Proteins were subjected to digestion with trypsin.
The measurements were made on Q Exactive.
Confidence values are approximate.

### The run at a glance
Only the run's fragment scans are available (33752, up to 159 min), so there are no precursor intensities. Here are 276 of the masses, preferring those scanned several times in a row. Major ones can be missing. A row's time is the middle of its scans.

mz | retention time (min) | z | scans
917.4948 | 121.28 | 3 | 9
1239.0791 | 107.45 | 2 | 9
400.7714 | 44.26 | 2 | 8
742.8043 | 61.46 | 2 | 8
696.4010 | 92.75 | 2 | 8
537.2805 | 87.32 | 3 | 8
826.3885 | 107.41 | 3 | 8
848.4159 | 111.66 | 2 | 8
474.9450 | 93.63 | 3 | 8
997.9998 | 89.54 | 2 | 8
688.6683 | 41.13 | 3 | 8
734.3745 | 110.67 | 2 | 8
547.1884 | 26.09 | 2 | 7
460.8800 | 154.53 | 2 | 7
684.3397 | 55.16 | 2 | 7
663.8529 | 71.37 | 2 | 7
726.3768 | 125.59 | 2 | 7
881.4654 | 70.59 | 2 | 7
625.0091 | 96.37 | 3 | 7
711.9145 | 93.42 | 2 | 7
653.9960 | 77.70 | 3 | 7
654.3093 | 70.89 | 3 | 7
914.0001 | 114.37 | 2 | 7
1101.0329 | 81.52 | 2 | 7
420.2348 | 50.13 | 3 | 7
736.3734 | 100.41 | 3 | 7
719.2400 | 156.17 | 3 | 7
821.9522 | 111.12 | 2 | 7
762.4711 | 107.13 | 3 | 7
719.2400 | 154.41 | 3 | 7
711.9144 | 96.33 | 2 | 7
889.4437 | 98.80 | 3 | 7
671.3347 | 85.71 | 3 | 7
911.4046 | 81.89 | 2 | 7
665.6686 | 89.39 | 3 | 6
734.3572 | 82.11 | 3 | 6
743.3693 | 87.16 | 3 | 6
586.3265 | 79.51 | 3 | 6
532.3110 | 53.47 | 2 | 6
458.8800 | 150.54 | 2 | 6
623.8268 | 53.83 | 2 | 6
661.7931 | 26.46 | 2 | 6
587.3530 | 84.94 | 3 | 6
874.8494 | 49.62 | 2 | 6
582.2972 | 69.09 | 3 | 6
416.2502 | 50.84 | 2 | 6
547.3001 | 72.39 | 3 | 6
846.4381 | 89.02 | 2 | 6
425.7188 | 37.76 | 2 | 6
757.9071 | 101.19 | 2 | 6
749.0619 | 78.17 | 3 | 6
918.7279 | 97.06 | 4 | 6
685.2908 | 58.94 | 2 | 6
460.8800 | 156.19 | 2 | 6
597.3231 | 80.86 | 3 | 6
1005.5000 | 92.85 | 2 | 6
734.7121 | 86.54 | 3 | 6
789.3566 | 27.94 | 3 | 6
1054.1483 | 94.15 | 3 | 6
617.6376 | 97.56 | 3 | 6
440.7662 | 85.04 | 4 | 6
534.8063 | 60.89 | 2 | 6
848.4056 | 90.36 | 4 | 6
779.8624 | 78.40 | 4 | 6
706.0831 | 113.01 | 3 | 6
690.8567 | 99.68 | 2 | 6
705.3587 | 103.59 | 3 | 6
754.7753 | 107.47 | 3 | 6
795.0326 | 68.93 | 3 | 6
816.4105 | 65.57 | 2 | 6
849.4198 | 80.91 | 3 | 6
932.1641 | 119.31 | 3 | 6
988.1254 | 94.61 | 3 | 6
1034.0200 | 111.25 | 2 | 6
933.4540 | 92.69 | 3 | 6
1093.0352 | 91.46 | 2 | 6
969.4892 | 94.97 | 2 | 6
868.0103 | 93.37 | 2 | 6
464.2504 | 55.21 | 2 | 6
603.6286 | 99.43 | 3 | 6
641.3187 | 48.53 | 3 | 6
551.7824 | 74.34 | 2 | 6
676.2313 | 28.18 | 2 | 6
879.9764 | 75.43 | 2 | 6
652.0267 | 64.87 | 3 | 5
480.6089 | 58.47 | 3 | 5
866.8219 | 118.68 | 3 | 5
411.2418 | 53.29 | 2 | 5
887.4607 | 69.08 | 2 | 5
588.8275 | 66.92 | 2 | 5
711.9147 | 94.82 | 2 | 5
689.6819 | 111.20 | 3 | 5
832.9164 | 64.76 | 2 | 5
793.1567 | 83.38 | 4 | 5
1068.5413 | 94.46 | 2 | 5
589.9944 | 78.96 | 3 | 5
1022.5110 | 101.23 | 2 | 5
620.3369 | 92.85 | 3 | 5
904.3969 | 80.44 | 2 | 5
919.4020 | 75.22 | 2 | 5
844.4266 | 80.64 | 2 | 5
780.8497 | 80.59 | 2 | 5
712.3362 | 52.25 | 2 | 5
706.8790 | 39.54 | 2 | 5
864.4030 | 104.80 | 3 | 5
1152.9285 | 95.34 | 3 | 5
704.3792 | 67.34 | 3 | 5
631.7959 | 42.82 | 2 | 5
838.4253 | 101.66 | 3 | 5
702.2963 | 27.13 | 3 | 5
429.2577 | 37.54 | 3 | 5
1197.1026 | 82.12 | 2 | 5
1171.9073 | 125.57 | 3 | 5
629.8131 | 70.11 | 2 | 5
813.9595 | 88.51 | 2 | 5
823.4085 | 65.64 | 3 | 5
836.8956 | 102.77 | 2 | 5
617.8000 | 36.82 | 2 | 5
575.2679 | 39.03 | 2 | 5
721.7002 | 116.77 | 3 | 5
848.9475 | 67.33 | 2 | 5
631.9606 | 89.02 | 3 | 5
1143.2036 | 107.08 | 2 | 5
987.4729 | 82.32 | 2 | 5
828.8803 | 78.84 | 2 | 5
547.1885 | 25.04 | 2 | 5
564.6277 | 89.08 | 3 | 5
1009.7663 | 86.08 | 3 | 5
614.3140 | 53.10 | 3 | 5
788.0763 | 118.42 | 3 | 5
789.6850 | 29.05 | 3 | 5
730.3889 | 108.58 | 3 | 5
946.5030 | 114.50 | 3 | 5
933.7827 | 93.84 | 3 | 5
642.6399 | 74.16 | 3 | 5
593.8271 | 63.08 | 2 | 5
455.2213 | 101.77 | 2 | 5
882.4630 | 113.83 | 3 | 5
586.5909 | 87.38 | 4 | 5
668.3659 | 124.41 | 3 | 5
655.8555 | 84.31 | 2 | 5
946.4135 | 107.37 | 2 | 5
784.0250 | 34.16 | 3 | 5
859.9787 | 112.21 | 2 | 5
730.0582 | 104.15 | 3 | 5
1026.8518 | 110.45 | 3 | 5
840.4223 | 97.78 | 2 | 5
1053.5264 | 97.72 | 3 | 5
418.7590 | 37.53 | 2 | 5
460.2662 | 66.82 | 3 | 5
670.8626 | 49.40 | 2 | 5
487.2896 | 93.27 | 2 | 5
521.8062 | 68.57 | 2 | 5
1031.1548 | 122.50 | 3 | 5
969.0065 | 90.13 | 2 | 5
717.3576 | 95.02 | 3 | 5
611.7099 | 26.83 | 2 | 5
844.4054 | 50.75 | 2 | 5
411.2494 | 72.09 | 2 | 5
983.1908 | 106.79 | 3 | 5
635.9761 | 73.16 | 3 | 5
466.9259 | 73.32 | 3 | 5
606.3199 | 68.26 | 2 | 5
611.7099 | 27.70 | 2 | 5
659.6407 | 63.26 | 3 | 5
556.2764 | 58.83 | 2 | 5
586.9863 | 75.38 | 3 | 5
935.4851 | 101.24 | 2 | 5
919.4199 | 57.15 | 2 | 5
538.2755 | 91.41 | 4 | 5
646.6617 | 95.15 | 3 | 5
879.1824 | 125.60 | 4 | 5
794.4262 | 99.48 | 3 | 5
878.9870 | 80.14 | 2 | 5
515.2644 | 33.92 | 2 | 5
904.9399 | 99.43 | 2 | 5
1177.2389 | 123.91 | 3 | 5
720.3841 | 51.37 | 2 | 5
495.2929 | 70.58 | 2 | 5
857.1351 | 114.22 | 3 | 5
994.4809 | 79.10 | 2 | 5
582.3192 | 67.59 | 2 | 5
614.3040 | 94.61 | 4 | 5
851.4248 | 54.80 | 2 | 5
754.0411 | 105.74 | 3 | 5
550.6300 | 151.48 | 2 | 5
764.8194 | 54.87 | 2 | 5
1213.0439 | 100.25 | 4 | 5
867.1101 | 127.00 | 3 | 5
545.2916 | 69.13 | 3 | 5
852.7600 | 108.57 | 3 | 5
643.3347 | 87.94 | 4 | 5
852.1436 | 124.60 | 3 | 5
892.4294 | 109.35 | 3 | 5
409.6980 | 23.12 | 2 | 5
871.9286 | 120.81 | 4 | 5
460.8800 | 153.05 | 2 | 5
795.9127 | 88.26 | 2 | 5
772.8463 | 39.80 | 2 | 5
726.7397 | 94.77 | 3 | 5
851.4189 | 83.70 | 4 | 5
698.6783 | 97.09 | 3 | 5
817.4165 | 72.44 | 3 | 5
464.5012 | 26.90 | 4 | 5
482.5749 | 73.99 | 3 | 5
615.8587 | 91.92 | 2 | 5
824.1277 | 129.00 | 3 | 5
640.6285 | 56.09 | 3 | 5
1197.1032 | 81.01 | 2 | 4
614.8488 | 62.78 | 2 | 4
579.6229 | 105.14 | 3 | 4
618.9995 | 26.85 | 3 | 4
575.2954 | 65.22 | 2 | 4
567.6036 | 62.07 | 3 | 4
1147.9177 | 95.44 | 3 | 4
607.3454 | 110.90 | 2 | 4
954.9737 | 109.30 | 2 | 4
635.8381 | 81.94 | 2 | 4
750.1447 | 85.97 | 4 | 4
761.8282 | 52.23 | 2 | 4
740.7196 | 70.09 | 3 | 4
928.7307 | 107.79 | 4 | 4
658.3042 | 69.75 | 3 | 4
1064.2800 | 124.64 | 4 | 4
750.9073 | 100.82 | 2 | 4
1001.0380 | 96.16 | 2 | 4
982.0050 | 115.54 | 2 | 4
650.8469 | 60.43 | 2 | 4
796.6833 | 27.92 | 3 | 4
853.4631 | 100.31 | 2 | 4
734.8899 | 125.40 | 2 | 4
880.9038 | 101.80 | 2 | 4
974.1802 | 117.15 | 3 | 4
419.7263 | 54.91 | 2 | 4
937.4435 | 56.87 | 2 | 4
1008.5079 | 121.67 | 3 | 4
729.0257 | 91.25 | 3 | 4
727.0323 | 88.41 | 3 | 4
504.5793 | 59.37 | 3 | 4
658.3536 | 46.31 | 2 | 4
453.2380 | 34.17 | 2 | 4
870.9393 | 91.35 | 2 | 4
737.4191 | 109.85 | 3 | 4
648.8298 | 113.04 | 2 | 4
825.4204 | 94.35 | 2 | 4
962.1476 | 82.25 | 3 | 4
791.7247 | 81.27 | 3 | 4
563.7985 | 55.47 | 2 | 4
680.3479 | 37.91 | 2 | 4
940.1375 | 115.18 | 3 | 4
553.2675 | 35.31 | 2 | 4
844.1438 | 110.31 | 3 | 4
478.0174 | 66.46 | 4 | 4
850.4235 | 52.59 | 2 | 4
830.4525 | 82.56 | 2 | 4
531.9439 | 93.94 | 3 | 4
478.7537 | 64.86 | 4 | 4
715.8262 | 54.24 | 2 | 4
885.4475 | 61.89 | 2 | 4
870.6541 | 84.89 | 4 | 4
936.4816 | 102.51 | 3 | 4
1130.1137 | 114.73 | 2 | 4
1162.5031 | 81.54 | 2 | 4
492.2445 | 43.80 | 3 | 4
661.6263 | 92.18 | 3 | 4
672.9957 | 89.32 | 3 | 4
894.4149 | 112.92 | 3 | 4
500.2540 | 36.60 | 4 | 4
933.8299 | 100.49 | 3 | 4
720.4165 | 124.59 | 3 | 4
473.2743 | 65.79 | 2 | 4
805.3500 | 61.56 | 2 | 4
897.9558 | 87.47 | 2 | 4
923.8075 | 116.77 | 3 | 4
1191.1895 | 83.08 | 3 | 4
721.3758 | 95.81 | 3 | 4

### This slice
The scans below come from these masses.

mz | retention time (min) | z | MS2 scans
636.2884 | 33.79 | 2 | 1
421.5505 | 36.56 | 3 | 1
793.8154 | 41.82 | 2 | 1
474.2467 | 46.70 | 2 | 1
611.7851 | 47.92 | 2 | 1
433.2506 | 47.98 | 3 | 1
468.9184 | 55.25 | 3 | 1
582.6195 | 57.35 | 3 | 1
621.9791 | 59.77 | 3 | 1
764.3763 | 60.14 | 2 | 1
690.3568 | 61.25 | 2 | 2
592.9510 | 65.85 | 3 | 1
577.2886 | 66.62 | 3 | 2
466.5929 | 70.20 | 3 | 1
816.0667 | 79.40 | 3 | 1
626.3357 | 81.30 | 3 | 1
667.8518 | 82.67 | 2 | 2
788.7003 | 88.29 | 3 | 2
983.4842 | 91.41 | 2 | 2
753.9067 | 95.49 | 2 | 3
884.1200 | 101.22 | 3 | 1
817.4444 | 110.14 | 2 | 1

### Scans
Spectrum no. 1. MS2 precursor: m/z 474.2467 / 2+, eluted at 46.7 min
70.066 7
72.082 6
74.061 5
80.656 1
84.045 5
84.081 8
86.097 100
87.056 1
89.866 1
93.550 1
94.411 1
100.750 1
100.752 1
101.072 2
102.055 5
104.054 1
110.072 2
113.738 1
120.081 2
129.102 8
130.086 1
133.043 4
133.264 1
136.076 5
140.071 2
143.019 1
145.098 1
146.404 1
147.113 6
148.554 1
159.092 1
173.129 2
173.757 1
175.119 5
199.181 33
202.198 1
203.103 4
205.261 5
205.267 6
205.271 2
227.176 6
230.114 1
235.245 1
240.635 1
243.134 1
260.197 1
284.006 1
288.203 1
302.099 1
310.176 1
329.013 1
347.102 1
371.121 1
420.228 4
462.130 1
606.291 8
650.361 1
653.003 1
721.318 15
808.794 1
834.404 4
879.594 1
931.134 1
Interpreted peaks: y1+ = 147.113; y2+ = 260.197; y3+ = 420.228; y5+ = 606.291; y6+ = 721.318; y7+ = 834.404; b2+ = 227.176; y1-H2O+ = 129.102; y1-NH3+ = 130.086; a2+ = 199.181; int DGE = 302.099; int GEC(cam) = 347.102; int DGEC(cam) = 462.130; Imm-E-H2O = 84.045; Imm-K-NH3 = 84.081; Imm-L/I = 86.097; Imm-E = 102.055; Imm-C(cam) = 133.043
Assignment: LLDGEC(cam)LK
How sure: confident

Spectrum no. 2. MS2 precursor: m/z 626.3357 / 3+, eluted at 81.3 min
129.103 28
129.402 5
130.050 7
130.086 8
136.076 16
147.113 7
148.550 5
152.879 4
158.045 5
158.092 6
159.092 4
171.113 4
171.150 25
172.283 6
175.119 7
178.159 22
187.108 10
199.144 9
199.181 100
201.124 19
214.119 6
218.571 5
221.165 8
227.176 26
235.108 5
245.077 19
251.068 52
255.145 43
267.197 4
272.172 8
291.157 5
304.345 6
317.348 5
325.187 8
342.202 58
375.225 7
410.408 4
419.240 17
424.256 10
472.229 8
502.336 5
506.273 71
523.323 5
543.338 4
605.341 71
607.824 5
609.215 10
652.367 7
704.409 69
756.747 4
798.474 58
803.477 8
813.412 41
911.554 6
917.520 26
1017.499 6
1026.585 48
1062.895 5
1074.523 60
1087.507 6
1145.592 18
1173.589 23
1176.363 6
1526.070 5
Interpreted peaks: y1+ = 175.119; y2+ = 272.172; y3+ = 419.240; y4+ = 506.273; y5+ = 605.341; y6+ = 704.409; y7+ = 803.477; y9+ = 917.520; b7+ = 813.412; b9+ = 1017.499; b10+ = 1074.523; b11+ = 1173.589; y1-NH3+ = 158.092; y2-NH3+ = 255.145; b8-NH3++ = 472.229; a11+ = 1145.592; int GGV = 214.119
Assignment: LREIGEDFGGVVVSFPR
How sure: confident

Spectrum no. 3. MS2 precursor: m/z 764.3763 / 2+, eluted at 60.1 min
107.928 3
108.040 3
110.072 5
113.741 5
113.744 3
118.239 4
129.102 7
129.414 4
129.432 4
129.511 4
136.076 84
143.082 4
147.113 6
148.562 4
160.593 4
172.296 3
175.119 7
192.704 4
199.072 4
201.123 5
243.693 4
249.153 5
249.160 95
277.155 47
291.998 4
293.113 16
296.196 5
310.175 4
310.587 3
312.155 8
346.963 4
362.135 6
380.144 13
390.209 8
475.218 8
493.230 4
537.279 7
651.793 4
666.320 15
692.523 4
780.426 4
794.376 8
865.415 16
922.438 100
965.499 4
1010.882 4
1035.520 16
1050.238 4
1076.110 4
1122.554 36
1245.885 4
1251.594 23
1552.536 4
Interpreted peaks: y1+ = 175.119; y3+ = 390.209; y4+ = 537.279; y5+ = 666.320; y6+ = 794.376; y7+ = 865.415; y8+ = 922.438; y9+ = 1035.520; y10+ = 1122.554; y11+ = 1251.594; b2+ = 277.155; b4+ = 493.230; b4-H2O+ = 475.218; a2+ = 249.160; int SI = 201.123; int YE = 293.113; int YES-H2O = 362.135; int YES = 380.144; Imm-Y = 136.076
Assignment: LYESIGAQEFSQR
How sure: confident

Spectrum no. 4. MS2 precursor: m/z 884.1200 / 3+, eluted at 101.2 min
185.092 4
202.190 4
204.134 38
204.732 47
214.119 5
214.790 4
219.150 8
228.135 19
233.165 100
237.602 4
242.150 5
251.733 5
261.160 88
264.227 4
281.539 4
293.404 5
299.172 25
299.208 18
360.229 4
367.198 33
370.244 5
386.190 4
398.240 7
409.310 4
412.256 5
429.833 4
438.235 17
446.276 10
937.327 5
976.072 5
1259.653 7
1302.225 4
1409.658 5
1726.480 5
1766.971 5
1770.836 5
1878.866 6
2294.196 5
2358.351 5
Interpreted peaks: y2+ = 204.134; y3+ = 261.160; y4+ = 360.229; y7++ = 367.198; y22+ = 2294.196; b2+ = 228.135; y24-H2O++ = 1259.653; int VGG = 214.119
Assignment: NLESETVKMVAEAYPAALFEPVGGK
How sure: unlikely

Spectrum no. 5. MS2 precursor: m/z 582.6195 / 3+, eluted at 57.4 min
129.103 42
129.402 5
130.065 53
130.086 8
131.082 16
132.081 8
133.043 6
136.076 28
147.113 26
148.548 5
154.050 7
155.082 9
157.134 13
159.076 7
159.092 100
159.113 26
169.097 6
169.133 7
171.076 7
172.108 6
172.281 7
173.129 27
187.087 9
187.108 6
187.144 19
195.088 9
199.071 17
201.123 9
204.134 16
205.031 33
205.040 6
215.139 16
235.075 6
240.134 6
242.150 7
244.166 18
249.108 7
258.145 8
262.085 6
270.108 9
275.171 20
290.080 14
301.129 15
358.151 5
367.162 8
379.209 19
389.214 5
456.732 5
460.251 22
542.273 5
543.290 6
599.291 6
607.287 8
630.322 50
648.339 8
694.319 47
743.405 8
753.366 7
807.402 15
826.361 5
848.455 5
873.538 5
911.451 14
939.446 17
Interpreted peaks: y1+ = 147.113; y2+ = 204.134; y3+ = 275.171; y4+ = 389.214; y5+ = 460.251; y6+ = 607.287; y7+ = 694.319; y8+ = 807.402; b2+ = 242.150; b3+ = 379.209; b4+ = 542.273; b5+ = 599.291; b7+ = 753.366; b8+ = 939.446; y1-H2O+ = 129.103; y1-NH3+ = 130.086; y2-NH3+ = 187.108; y3-NH3+ = 258.145; y6-CH4SO+ = 543.290; y7-CH4SO+ = 630.322; y8-CH4SO+ = 743.405; a8+ = 911.451; int HYG = 358.151; Imm-Y = 136.076; Imm-W = 159.092
Assignment: LQHYGPGWLSM(ox)ANAGK
How sure: confident

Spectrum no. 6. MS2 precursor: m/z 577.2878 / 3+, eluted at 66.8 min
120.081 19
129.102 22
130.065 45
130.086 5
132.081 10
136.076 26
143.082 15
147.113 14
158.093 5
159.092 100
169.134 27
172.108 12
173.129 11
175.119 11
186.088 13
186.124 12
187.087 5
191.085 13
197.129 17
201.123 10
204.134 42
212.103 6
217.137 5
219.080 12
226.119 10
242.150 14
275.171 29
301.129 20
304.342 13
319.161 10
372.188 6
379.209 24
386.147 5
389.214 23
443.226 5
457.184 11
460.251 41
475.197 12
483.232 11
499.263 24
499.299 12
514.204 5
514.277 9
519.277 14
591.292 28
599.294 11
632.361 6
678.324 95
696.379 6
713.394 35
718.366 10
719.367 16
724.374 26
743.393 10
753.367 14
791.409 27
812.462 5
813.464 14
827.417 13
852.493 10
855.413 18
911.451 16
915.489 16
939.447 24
Relative to scan 5, this peptide measures about 16.00 Da lighter. Shared peaks include scan 5's b5+, b7+, b8+, y1+, y2+, y3+, y4+ and y5+. Shifted by that mass: that scan's y6+ to 591.292, y7+ to 678.324, y8+ to 791.409.
Interpreted peaks: y1+ = 147.113; y2+ = 204.134; y3+ = 275.171; y4+ = 389.214; y5+ = 460.251; y6+ = 591.292; y7+ = 678.324; y8+ = 791.409; b2+ = 242.150; b3+ = 379.209; b5+ = 599.294; b7+ = 753.367; b8+ = 939.447; y1-H2O+ = 129.102; y1-NH3+ = 130.086; y2-H2O+ = 186.124; y4-NH3+ = 372.188; y5-NH3+ = 443.226; a8+ = 911.451; int AN-CO = 158.093; int LS-CO = 173.129; int AN = 186.088; int SM-CO = 191.085; int LS = 201.123; int GPG = 212.103; int SM = 219.080; int HY = 301.129; Imm-Y = 136.076; Imm-W = 159.092
Assignment: LQHYGPGWLSMANAGK
How sure: confident
Further peaks fit a co-eluting peptide: RTGAIVDVPVGQGMLGR, charge 3, m/z 575.99; its peaks: y1+ = 175.119; b5+ = 499.299; b7+ = 713.394; y7+ = 718.366; b8+ = 812.462

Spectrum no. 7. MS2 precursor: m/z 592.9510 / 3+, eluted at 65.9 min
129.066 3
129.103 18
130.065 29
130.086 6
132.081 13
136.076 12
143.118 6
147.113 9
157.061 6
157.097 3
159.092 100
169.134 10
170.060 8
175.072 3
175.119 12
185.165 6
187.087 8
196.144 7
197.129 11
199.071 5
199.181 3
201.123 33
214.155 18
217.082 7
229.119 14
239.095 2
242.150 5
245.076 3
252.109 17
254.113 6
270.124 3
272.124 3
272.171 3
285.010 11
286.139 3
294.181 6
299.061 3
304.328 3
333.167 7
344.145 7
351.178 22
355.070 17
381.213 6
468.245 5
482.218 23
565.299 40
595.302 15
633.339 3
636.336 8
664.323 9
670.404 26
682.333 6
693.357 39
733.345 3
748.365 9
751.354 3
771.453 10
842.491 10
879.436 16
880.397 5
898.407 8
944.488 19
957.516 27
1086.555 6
Interpreted peaks: y1+ = 147.113; y2+ = 294.181; y3+ = 381.213; y4+ = 468.245; y5+ = 565.299; y6+ = 636.336; y7+ = 693.357; y8+ = 879.436; b2+ = 252.109; b3+ = 351.178; b4+ = 482.218; b5+ = 595.302; b6+ = 682.333; b8+ = 898.407; y1-H2O+ = 129.103; y1-NH3+ = 130.086; b3-H2O+ = 333.167; b6-H2O+ = 664.323; b7-H2O+ = 751.354; b8-H2O+ = 880.397; int GA = 129.066; int SS-H2O = 157.061; int SS = 175.072; int SE-H2O = 199.071; int IS = 201.123; int SE = 217.082; int PSS-H2O = 254.113; int PSS = 272.124; Imm-W = 159.092
Assignment: HNVMISSEWGAPSSFK
How sure: confident

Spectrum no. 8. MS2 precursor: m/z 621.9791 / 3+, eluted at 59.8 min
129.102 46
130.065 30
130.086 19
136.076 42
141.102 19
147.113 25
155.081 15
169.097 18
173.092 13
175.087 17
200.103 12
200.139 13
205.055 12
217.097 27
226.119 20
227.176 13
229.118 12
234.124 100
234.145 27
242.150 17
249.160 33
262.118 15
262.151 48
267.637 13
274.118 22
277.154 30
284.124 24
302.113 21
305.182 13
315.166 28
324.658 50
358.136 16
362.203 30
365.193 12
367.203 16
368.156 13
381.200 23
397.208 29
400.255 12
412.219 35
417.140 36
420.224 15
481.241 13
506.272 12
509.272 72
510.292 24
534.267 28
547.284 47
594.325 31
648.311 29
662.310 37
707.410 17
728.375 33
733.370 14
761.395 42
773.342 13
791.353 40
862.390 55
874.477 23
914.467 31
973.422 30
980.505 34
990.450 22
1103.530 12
Interpreted peaks: y1+ = 147.113; y3+ = 305.182; y4+ = 362.203; y6+ = 547.284; y7+ = 662.310; y8+ = 791.353; y9+ = 862.390; y10+ = 990.450; y11+ = 1103.530; b2+ = 169.097; b3+ = 284.124; b4+ = 397.208; b5+ = 534.267; b5++ = 267.637; b6+ = 648.311; b6++ = 324.658; b7+ = 761.395; b7++ = 381.200; b8+ = 874.477; y1-H2O+ = 129.102; y1-NH3+ = 130.086; y2-H2O+ = 200.139; y4-NH3++ = 173.092; y8-H2O+ = 773.342; y10-NH3+ = 973.422; a2+ = 141.102; a5+ = 506.272; int DGQG = 358.136; int LHN = 365.193
Assignment: PADLHNLLQAEDGQGSAK
How sure: confident

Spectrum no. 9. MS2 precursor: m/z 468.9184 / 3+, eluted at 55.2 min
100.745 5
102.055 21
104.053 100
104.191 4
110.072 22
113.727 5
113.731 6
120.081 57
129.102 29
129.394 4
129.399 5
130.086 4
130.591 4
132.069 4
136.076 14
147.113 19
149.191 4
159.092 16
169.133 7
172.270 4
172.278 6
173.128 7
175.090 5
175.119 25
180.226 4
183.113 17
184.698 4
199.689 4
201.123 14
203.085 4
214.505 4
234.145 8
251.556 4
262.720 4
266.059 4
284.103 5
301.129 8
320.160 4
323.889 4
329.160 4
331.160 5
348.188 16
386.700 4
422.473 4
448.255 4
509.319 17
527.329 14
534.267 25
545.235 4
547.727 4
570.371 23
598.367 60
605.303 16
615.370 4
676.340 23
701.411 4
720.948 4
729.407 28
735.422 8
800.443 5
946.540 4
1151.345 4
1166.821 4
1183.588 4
Interpreted peaks: y1+ = 147.113; y2+ = 234.145; y3+ = 348.188; y4+ = 534.267; y5+ = 605.303; y6+ = 676.340; b5+ = 527.329; b6+ = 598.367; b7+ = 729.407; b8+ = 800.443; y1-H2O+ = 129.102; y1-NH3+ = 130.086; y3-NH3+ = 331.160; b2-NH3++ = 120.081; b5-H2O+ = 509.319; a6+ = 570.371; a7+ = 701.411; int AM-CO = 175.090; int AM = 203.085; int WN = 301.129; int AAW = 329.160; Imm-M = 104.053; Imm-W = 159.092
Assignment: RVIASAMAAWNSK
How sure: confident

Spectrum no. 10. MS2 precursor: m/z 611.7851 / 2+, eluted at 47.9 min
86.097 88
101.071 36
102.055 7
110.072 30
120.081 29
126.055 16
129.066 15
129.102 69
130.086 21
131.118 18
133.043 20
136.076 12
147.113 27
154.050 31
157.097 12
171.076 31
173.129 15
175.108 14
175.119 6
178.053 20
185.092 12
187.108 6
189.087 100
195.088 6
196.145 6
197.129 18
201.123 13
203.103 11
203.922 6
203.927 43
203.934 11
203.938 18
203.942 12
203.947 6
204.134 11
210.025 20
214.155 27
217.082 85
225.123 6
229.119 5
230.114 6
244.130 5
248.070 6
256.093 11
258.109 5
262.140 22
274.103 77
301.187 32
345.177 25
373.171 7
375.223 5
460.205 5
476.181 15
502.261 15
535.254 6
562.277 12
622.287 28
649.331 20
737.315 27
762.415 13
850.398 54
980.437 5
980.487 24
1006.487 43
Interpreted peaks: y1+ = 147.113; y2+ = 262.140; y3+ = 375.223; y4+ = 535.254; y5+ = 622.287; y6+ = 737.315; y7+ = 850.398; y9+ = 1006.487; b2+ = 217.082; b3+ = 274.103; b4+ = 373.171; y1-H2O+ = 129.102; y1-NH3+ = 130.086; y2-H2O+ = 244.130; b3-H2O+ = 256.093; a2+ = 189.087; a4+ = 345.177; int GV = 157.097; int LD-CO = 201.123; int LD = 229.119; int SC(cam) = 248.070; int LDSC(cam) = 476.181; Imm-L/I = 86.097; Imm-E = 102.055; Imm-C(cam) = 133.043
Assignment: SEGVLDSC(cam)IDK
How sure: confident

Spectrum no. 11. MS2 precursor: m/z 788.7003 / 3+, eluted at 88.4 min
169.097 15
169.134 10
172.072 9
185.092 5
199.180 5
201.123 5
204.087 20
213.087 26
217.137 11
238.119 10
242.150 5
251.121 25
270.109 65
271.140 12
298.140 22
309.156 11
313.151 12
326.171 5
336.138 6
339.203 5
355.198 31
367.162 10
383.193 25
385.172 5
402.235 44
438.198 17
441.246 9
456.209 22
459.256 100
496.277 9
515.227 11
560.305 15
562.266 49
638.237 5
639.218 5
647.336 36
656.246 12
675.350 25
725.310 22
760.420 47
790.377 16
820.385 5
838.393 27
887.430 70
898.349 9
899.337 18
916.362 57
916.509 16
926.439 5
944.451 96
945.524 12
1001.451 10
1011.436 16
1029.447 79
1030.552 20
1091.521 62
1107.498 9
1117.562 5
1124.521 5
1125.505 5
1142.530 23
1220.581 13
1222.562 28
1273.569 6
Interpreted peaks: y4+ = 402.235; y5+ = 459.256; y6+ = 562.266; y7+ = 675.350; y8+ = 790.377; y9+ = 887.430; y10+ = 944.451; y11+ = 1091.521; y12+ = 1222.562; b6+ = 656.246; b8+ = 916.362; b9+ = 1029.447; b9++ = 515.227; b10+ = 1142.530; b11+ = 1273.569; y5-H2O+ = 441.246; y10-H2O+ = 926.439; b6-H2O+ = 638.237; b6-NH3+ = 639.218; b8-H2O+ = 898.349; b8-NH3+ = 899.337; b9-H2O+ = 1011.436; b10-H2O+ = 1124.521; b10-NH3+ = 1125.505; a9+ = 1001.451; int SP = 185.092; int PD = 213.087; int GPD = 270.109; int GPGT = 313.151; int PDI = 326.171; int MFG = 336.138; int GPDI = 383.193
Assignment: QMHGDSPYLIMFGPDICGPGTK
How sure: confident

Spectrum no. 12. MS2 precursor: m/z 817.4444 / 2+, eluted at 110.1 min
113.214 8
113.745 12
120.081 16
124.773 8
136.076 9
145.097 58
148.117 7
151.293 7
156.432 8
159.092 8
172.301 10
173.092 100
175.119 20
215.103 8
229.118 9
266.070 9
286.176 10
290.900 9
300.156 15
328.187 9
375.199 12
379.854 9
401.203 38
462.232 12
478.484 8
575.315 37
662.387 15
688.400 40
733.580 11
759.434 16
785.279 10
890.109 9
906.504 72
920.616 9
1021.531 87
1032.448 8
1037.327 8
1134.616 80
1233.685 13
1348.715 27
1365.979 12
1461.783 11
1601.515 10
Interpreted peaks: y1+ = 175.119; y3+ = 375.199; y4+ = 462.232; y5+ = 575.315; y6+ = 688.400; y7+ = 759.434; y8+ = 906.504; y9+ = 1021.531; y10+ = 1134.616; y11+ = 1233.685; y12+ = 1348.715; y13+ = 1461.783; b2+ = 173.092; b3+ = 286.176; b4+ = 401.203; a2+ = 145.097; int DV = 215.103; int LD = 229.118; int ALD = 300.156; int LDV = 328.187; Imm-F = 120.081
Assignment: TALDVLDFALLSAER
How sure: confident

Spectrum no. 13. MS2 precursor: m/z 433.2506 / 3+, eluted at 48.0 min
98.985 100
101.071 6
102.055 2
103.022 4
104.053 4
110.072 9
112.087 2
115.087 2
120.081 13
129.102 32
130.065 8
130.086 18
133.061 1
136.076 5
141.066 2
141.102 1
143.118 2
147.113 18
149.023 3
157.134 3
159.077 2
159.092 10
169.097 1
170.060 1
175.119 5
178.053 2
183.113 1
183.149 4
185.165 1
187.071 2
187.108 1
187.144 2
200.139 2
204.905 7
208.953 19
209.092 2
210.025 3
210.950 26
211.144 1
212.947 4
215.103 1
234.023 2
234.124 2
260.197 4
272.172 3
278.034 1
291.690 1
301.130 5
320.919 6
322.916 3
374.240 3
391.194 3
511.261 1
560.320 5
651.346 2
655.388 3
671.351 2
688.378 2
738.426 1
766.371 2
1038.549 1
Interpreted peaks: y1+ = 147.113; y2+ = 260.197; y3+ = 374.240; y4+ = 560.320; y5+ = 688.378; b6+ = 738.426; b8+ = 1038.549; y1-H2O+ = 129.102; y1-NH3+ = 130.086; y5-NH3+ = 671.351; b8-NH3++ = 511.261; Imm-Q = 101.071; Imm-R-NH3 = 112.087; Imm-W = 159.092
Assignment: DKRPLQWNIK
How sure: confident

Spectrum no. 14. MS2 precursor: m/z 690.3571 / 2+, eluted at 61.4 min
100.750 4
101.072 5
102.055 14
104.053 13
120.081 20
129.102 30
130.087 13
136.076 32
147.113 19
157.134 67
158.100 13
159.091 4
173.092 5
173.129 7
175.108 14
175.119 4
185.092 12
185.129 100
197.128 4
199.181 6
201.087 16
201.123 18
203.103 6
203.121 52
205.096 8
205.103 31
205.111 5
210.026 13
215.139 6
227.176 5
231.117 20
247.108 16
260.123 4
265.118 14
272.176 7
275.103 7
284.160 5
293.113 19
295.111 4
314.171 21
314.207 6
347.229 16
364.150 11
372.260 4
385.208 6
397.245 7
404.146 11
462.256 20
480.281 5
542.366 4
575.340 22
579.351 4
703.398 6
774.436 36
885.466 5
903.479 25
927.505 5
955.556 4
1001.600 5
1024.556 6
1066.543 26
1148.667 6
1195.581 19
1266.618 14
Interpreted peaks: y1+ = 147.113; y3+ = 347.229; y4+ = 462.256; y5+ = 575.340; y6+ = 703.398; y7+ = 774.436; y8+ = 903.479; y9+ = 1066.543; y10+ = 1195.581; y11+ = 1266.618; b2+ = 185.129; b3+ = 314.171; y1-H2O+ = 129.102; y1-NH3+ = 130.087; y8-H2O+ = 885.466; a2+ = 157.134; int AE-CO = 173.092; int SL-CO = 173.129; int AE = 201.087; int SL = 201.123; int EY-CO = 265.118; int EY-H2O = 275.103; int EY = 293.113; int AEY = 364.150; Imm-Q = 101.072; Imm-E = 102.055; Imm-Y = 136.076
Assignment: IAEYEAQIDSLK
How sure: confident

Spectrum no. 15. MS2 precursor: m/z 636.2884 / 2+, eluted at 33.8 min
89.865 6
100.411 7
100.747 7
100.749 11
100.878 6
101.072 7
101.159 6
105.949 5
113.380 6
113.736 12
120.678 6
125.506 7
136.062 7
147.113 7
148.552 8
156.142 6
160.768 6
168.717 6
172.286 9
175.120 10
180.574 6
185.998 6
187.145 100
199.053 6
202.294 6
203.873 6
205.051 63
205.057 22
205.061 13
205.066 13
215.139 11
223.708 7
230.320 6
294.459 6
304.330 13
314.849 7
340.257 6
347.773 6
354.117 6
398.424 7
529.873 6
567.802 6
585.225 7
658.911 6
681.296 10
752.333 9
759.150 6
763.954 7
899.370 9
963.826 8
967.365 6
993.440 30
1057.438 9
Interpreted peaks: y1+ = 175.120; y5+ = 681.296; y6+ = 752.333; y7+ = 899.370; y9+ = 1057.438; b2+ = 215.139; y9-CH4SO+ = 993.440; a2+ = 187.145
Assignment: TISAM(ox)ANYNDR
How sure: confident

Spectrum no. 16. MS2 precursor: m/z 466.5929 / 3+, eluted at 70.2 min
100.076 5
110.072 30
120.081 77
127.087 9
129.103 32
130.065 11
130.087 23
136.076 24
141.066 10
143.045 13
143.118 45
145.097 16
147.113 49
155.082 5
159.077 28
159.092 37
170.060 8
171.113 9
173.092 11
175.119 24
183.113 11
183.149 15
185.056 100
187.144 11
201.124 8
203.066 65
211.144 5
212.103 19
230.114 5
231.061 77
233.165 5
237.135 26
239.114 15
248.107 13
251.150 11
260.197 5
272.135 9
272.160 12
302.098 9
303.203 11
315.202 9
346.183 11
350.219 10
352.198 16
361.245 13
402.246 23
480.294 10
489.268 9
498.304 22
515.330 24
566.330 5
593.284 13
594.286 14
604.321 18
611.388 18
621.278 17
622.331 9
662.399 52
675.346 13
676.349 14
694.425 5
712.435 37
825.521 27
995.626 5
Interpreted peaks: y1+ = 147.113; y2+ = 260.197; y3+ = 361.245; y4+ = 498.304; y5+ = 611.388; y6+ = 712.435; y7+ = 825.521; y9+ = 995.626; b2+ = 231.061; b3+ = 302.098; y1-H2O+ = 129.103; y1-NH3+ = 130.087; y4-H2O+ = 480.294; y6-H2O+ = 694.425; a2+ = 203.066; int ATG-H2O = 212.103; int ATG = 230.114; int TGL = 272.160; int TLH = 352.198; Imm-H = 110.072
Assignment: DDATGLLTLHTLK
How sure: confident
Further peaks fit a co-eluting peptide: VHLGQSIFLQVR, charge 3, m/z 466.27; its peaks: y1+ = 175.119; b2+ = 237.135; b3+ = 350.219; y3+ = 402.246; y4+ = 515.330; b6+ = 622.331; y5+ = 662.399

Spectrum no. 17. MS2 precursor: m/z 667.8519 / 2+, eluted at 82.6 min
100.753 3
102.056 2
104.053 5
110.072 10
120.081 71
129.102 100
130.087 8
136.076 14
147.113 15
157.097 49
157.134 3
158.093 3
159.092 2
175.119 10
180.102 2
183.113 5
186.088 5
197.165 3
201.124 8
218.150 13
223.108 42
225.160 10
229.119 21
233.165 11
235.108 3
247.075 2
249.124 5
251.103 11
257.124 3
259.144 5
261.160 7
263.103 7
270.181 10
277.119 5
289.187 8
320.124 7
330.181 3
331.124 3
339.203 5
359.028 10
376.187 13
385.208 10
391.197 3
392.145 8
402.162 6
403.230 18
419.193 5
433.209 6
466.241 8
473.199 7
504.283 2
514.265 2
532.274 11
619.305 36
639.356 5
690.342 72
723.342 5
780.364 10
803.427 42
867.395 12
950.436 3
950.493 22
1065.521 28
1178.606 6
Interpreted peaks: y1+ = 147.113; y2+ = 218.150; y3+ = 289.187; y4+ = 403.230; y6+ = 619.305; y7+ = 690.342; y9+ = 950.493; y10+ = 1065.521; y11+ = 1178.606; b2+ = 157.097; b3+ = 270.181; b4+ = 385.208; b5+ = 532.274; b8+ = 803.427; y1-NH3+ = 130.087; y2-NH3+ = 201.124; b5-H2O+ = 514.265; a2+ = 129.102; a5+ = 504.283; int NA-CO = 158.093; int NA = 186.088; int LD = 229.119; int FL-CO = 233.165; int DF-CO = 235.108; int NAA = 257.124; int FL = 261.160; int DF = 263.103; int SEN = 331.124; int LDF = 376.187; int ASEN = 402.162; Imm-E = 102.056; Imm-F = 120.081
Assignment: GVLDFLASENAAK
How sure: confident

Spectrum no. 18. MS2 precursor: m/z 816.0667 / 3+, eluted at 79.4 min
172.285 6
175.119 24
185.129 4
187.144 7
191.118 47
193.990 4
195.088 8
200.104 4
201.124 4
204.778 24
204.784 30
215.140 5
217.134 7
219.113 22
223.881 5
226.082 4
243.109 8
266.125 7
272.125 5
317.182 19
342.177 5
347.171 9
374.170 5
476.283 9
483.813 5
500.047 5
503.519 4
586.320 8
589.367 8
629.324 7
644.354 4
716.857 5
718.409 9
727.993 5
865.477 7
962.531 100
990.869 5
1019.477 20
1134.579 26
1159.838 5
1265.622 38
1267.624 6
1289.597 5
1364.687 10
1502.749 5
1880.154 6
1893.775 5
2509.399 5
Interpreted peaks: y1+ = 175.119; y4+ = 476.283; y5+ = 589.367; y6+ = 718.409; y7+ = 865.477; y8+ = 962.531; y10+ = 1134.579; y11+ = 1265.622; y12+ = 1364.687; b2+ = 219.113; b3+ = 347.171; a2+ = 191.118; int TL-CO = 187.144; int GH = 195.088; int AQ = 200.104; int IS = 201.124; int TL = 215.140; int QN = 243.109; int AGH = 266.125; int QNV = 342.177; int PFE = 374.170
Assignment: FAQNVQEAGHVMGDPFEISTLR
How sure: confident

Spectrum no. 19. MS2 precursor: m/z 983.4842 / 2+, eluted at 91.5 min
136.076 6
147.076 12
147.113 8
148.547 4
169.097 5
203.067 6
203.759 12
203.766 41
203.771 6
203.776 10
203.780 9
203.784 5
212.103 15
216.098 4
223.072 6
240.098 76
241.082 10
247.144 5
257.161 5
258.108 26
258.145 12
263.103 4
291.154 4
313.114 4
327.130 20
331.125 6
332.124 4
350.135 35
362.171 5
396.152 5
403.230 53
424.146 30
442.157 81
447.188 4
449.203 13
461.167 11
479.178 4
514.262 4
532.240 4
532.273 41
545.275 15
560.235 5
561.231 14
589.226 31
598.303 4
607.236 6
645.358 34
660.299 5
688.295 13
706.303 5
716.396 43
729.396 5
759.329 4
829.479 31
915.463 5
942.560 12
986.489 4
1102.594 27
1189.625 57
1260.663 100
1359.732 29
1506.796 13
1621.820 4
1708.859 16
Interpreted peaks: y1+ = 147.113; y4+ = 403.230; y5+ = 532.273; y6+ = 645.358; y7+ = 716.396; y8+ = 829.479; y9+ = 942.560; y10+ = 1102.594; y11+ = 1189.625; y12+ = 1260.663; y13+ = 1359.732; y14+ = 1506.796; y15+ = 1621.820; y16+ = 1708.859; b2+ = 258.108; b5+ = 607.236; b6+ = 706.303; y2-H2O+ = 257.161; y2-NH3+ = 258.145; y5-H2O+ = 514.262; b2-H2O+ = 240.098; b2-NH3+ = 241.082; b3-H2O+ = 327.130; b4-H2O+ = 442.157; b5-H2O+ = 589.226; b6-H2O+ = 688.295; b7-H2O+ = 759.329; int SD = 203.067; int QS = 216.098; int FV = 247.144; int DF = 263.103; int QSD-H2O = 313.114; int QSD = 331.125; int SDF-H2O = 332.124; int SDF = 350.135; int DFV = 362.171; int SDFV = 449.203
Assignment: EQSDFVASC(cam)ILALEGAQK
How sure: confident

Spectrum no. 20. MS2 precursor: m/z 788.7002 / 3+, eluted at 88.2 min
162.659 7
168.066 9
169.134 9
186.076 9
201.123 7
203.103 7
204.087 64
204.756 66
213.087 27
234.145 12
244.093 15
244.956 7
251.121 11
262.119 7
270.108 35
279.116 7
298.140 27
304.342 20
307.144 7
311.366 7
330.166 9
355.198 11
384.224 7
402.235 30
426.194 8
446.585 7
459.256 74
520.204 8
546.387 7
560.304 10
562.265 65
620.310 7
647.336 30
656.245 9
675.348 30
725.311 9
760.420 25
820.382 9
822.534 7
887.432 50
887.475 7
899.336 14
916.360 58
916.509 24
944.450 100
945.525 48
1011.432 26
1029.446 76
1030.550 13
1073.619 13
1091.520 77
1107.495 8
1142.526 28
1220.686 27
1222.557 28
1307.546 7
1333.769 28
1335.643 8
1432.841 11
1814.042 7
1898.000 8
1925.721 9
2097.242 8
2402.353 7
The same precursor as scan 11 and at about the same time. The peaks in common include scan 11's y4+, y5+, y6+, y7+, y9+, y10+, y11+ and y12+.
Interpreted peaks: y4+ = 402.235; y5+ = 459.256; y6+ = 562.265; y7+ = 675.348; y9+ = 887.432; y10+ = 944.450; y11+ = 1091.520; y12+ = 1222.557; y13+ = 1335.643; b6+ = 656.245; b8+ = 916.360; b9+ = 1029.446; b10+ = 1142.526; y4-H2O+ = 384.224; b8-NH3+ = 899.336; b9-H2O+ = 1011.432; int PD = 213.087; int MF-CO = 251.121; int GPD = 270.108; int MF = 279.116
Assignment: QMHGDSPYLIMFGPDICGPGTK
How sure: confident

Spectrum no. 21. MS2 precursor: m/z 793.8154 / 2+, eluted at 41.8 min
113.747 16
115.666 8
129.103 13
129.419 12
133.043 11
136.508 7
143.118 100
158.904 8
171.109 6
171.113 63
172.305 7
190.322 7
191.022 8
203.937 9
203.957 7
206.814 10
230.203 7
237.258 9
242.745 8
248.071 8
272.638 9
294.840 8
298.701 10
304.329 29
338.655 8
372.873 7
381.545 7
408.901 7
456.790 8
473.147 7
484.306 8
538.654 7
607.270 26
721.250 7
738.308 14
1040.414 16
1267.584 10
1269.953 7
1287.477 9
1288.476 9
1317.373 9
Interpreted peaks: y6+ = 607.270; y7+ = 738.308; y10+ = 1040.414; y12+ = 1287.477; b2+ = 171.113; y1-H2O+ = 129.103; a2+ = 143.118; int SC(cam) = 248.071; Imm-C(cam) = 133.043; y12+ 13C = 1288.476
Assignment: GLESC(cam)GNMMSSNGDK
How sure: probable

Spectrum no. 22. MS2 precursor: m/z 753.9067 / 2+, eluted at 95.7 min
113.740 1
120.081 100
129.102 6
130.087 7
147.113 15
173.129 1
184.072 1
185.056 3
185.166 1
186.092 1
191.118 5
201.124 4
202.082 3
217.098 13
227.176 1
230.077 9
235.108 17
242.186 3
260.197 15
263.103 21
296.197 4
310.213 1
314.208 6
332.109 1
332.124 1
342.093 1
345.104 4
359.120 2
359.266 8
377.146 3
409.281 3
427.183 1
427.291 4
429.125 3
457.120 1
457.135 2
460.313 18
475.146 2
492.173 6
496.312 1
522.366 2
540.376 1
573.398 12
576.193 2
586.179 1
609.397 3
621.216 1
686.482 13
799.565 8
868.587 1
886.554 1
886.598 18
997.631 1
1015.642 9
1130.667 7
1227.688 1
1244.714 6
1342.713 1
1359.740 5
Interpreted peaks: y1+ = 147.113; y2+ = 260.197; y3+ = 359.266; y4+ = 460.313; y5+ = 573.398; y6+ = 686.482; y7+ = 799.565; y8+ = 886.598; y9+ = 1015.642; y10+ = 1130.667; y11+ = 1244.714; y12+ = 1359.740; b2+ = 263.103; b3+ = 377.146; b4+ = 492.173; b5+ = 621.216; y1-H2O+ = 129.102; y1-NH3+ = 130.087; y2-H2O+ = 242.186; y8-H2O+ = 868.587; y9-H2O+ = 997.631; y11-NH3+ = 1227.688; b4-NH3+ = 475.146; a2+ = 235.108; int SL-CO = 173.129; int SL = 201.124; int DN-CO = 202.082; int LL = 227.176; int DN = 230.077; int SLL-H2O = 296.197; int SLL = 314.208; int DES = 332.109; int DND = 345.104; int NDE = 359.120; int SLLL = 427.291; Imm-F = 120.081
Assignment: FDNDESLLLTVLK
How sure: confident

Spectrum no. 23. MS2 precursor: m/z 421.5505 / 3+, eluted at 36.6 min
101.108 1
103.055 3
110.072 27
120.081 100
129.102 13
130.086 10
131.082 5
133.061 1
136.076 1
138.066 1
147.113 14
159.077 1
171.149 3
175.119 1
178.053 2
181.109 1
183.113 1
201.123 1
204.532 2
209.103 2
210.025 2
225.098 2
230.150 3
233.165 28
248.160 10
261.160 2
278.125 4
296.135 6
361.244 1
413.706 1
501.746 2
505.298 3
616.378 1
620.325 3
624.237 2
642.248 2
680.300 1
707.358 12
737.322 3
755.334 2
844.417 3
Interpreted peaks: y1+ = 147.113; y2+ = 248.160; y3+ = 361.244; y5+ = 505.298; y6+ = 620.325; y7+ = 707.358; y8+ = 844.417; y10++ = 501.746; b2+ = 261.160; y1-H2O+ = 129.102; y1-NH3+ = 130.086; y2-H2O+ = 230.150; y8-H2O++ = 413.706; a2+ = 233.165; int SA-CO = 131.082; int SA = 159.077; int AH-CO = 181.109; int IS-H2O = 183.113; int IS = 201.123; int AH = 209.103; int HS = 225.098; int SAH-H2O = 278.125; int SAH = 296.135; Imm-K = 101.108; Imm-H = 110.072; Imm-F = 120.081
Assignment: FISAHSDGSLTK
How sure: confident

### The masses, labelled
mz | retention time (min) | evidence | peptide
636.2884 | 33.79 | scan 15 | TISAM(ox)ANYNDR
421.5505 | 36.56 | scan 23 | FISAHSDGSLTK
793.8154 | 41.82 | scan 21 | GLESC(cam)GNMMSSNGDK
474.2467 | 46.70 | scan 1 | LLDGEC(cam)LK
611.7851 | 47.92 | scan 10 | SEGVLDSC(cam)IDK
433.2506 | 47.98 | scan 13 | DKRPLQWNIK
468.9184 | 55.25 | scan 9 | RVIASAMAAWNSK
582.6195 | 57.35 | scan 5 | LQHYGPGWLSM(ox)ANAGK
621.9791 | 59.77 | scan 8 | PADLHNLLQAEDGQGSAK
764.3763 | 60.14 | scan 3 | LYESIGAQEFSQR
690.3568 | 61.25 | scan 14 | IAEYEAQIDSLK
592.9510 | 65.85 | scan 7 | HNVMISSEWGAPSSFK
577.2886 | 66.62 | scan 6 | LQHYGPGWLSMANAGK
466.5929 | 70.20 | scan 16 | DDATGLLTLHTLK
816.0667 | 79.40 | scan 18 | FAQNVQEAGHVMGDPFEISTLR
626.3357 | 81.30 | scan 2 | LREIGEDFGGVVVSFPR
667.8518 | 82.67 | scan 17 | GVLDFLASENAAK
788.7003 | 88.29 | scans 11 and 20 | QMHGDSPYLIMFGPDICGPGTK
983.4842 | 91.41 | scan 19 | EQSDFVASC(cam)ILALEGAQK
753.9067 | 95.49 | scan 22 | FDNDESLLLTVLK
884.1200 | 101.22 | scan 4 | NLESETVKMVAEAYPAALFEPVGGK (only a guess)
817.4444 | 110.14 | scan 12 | TALDVLDFALLSAER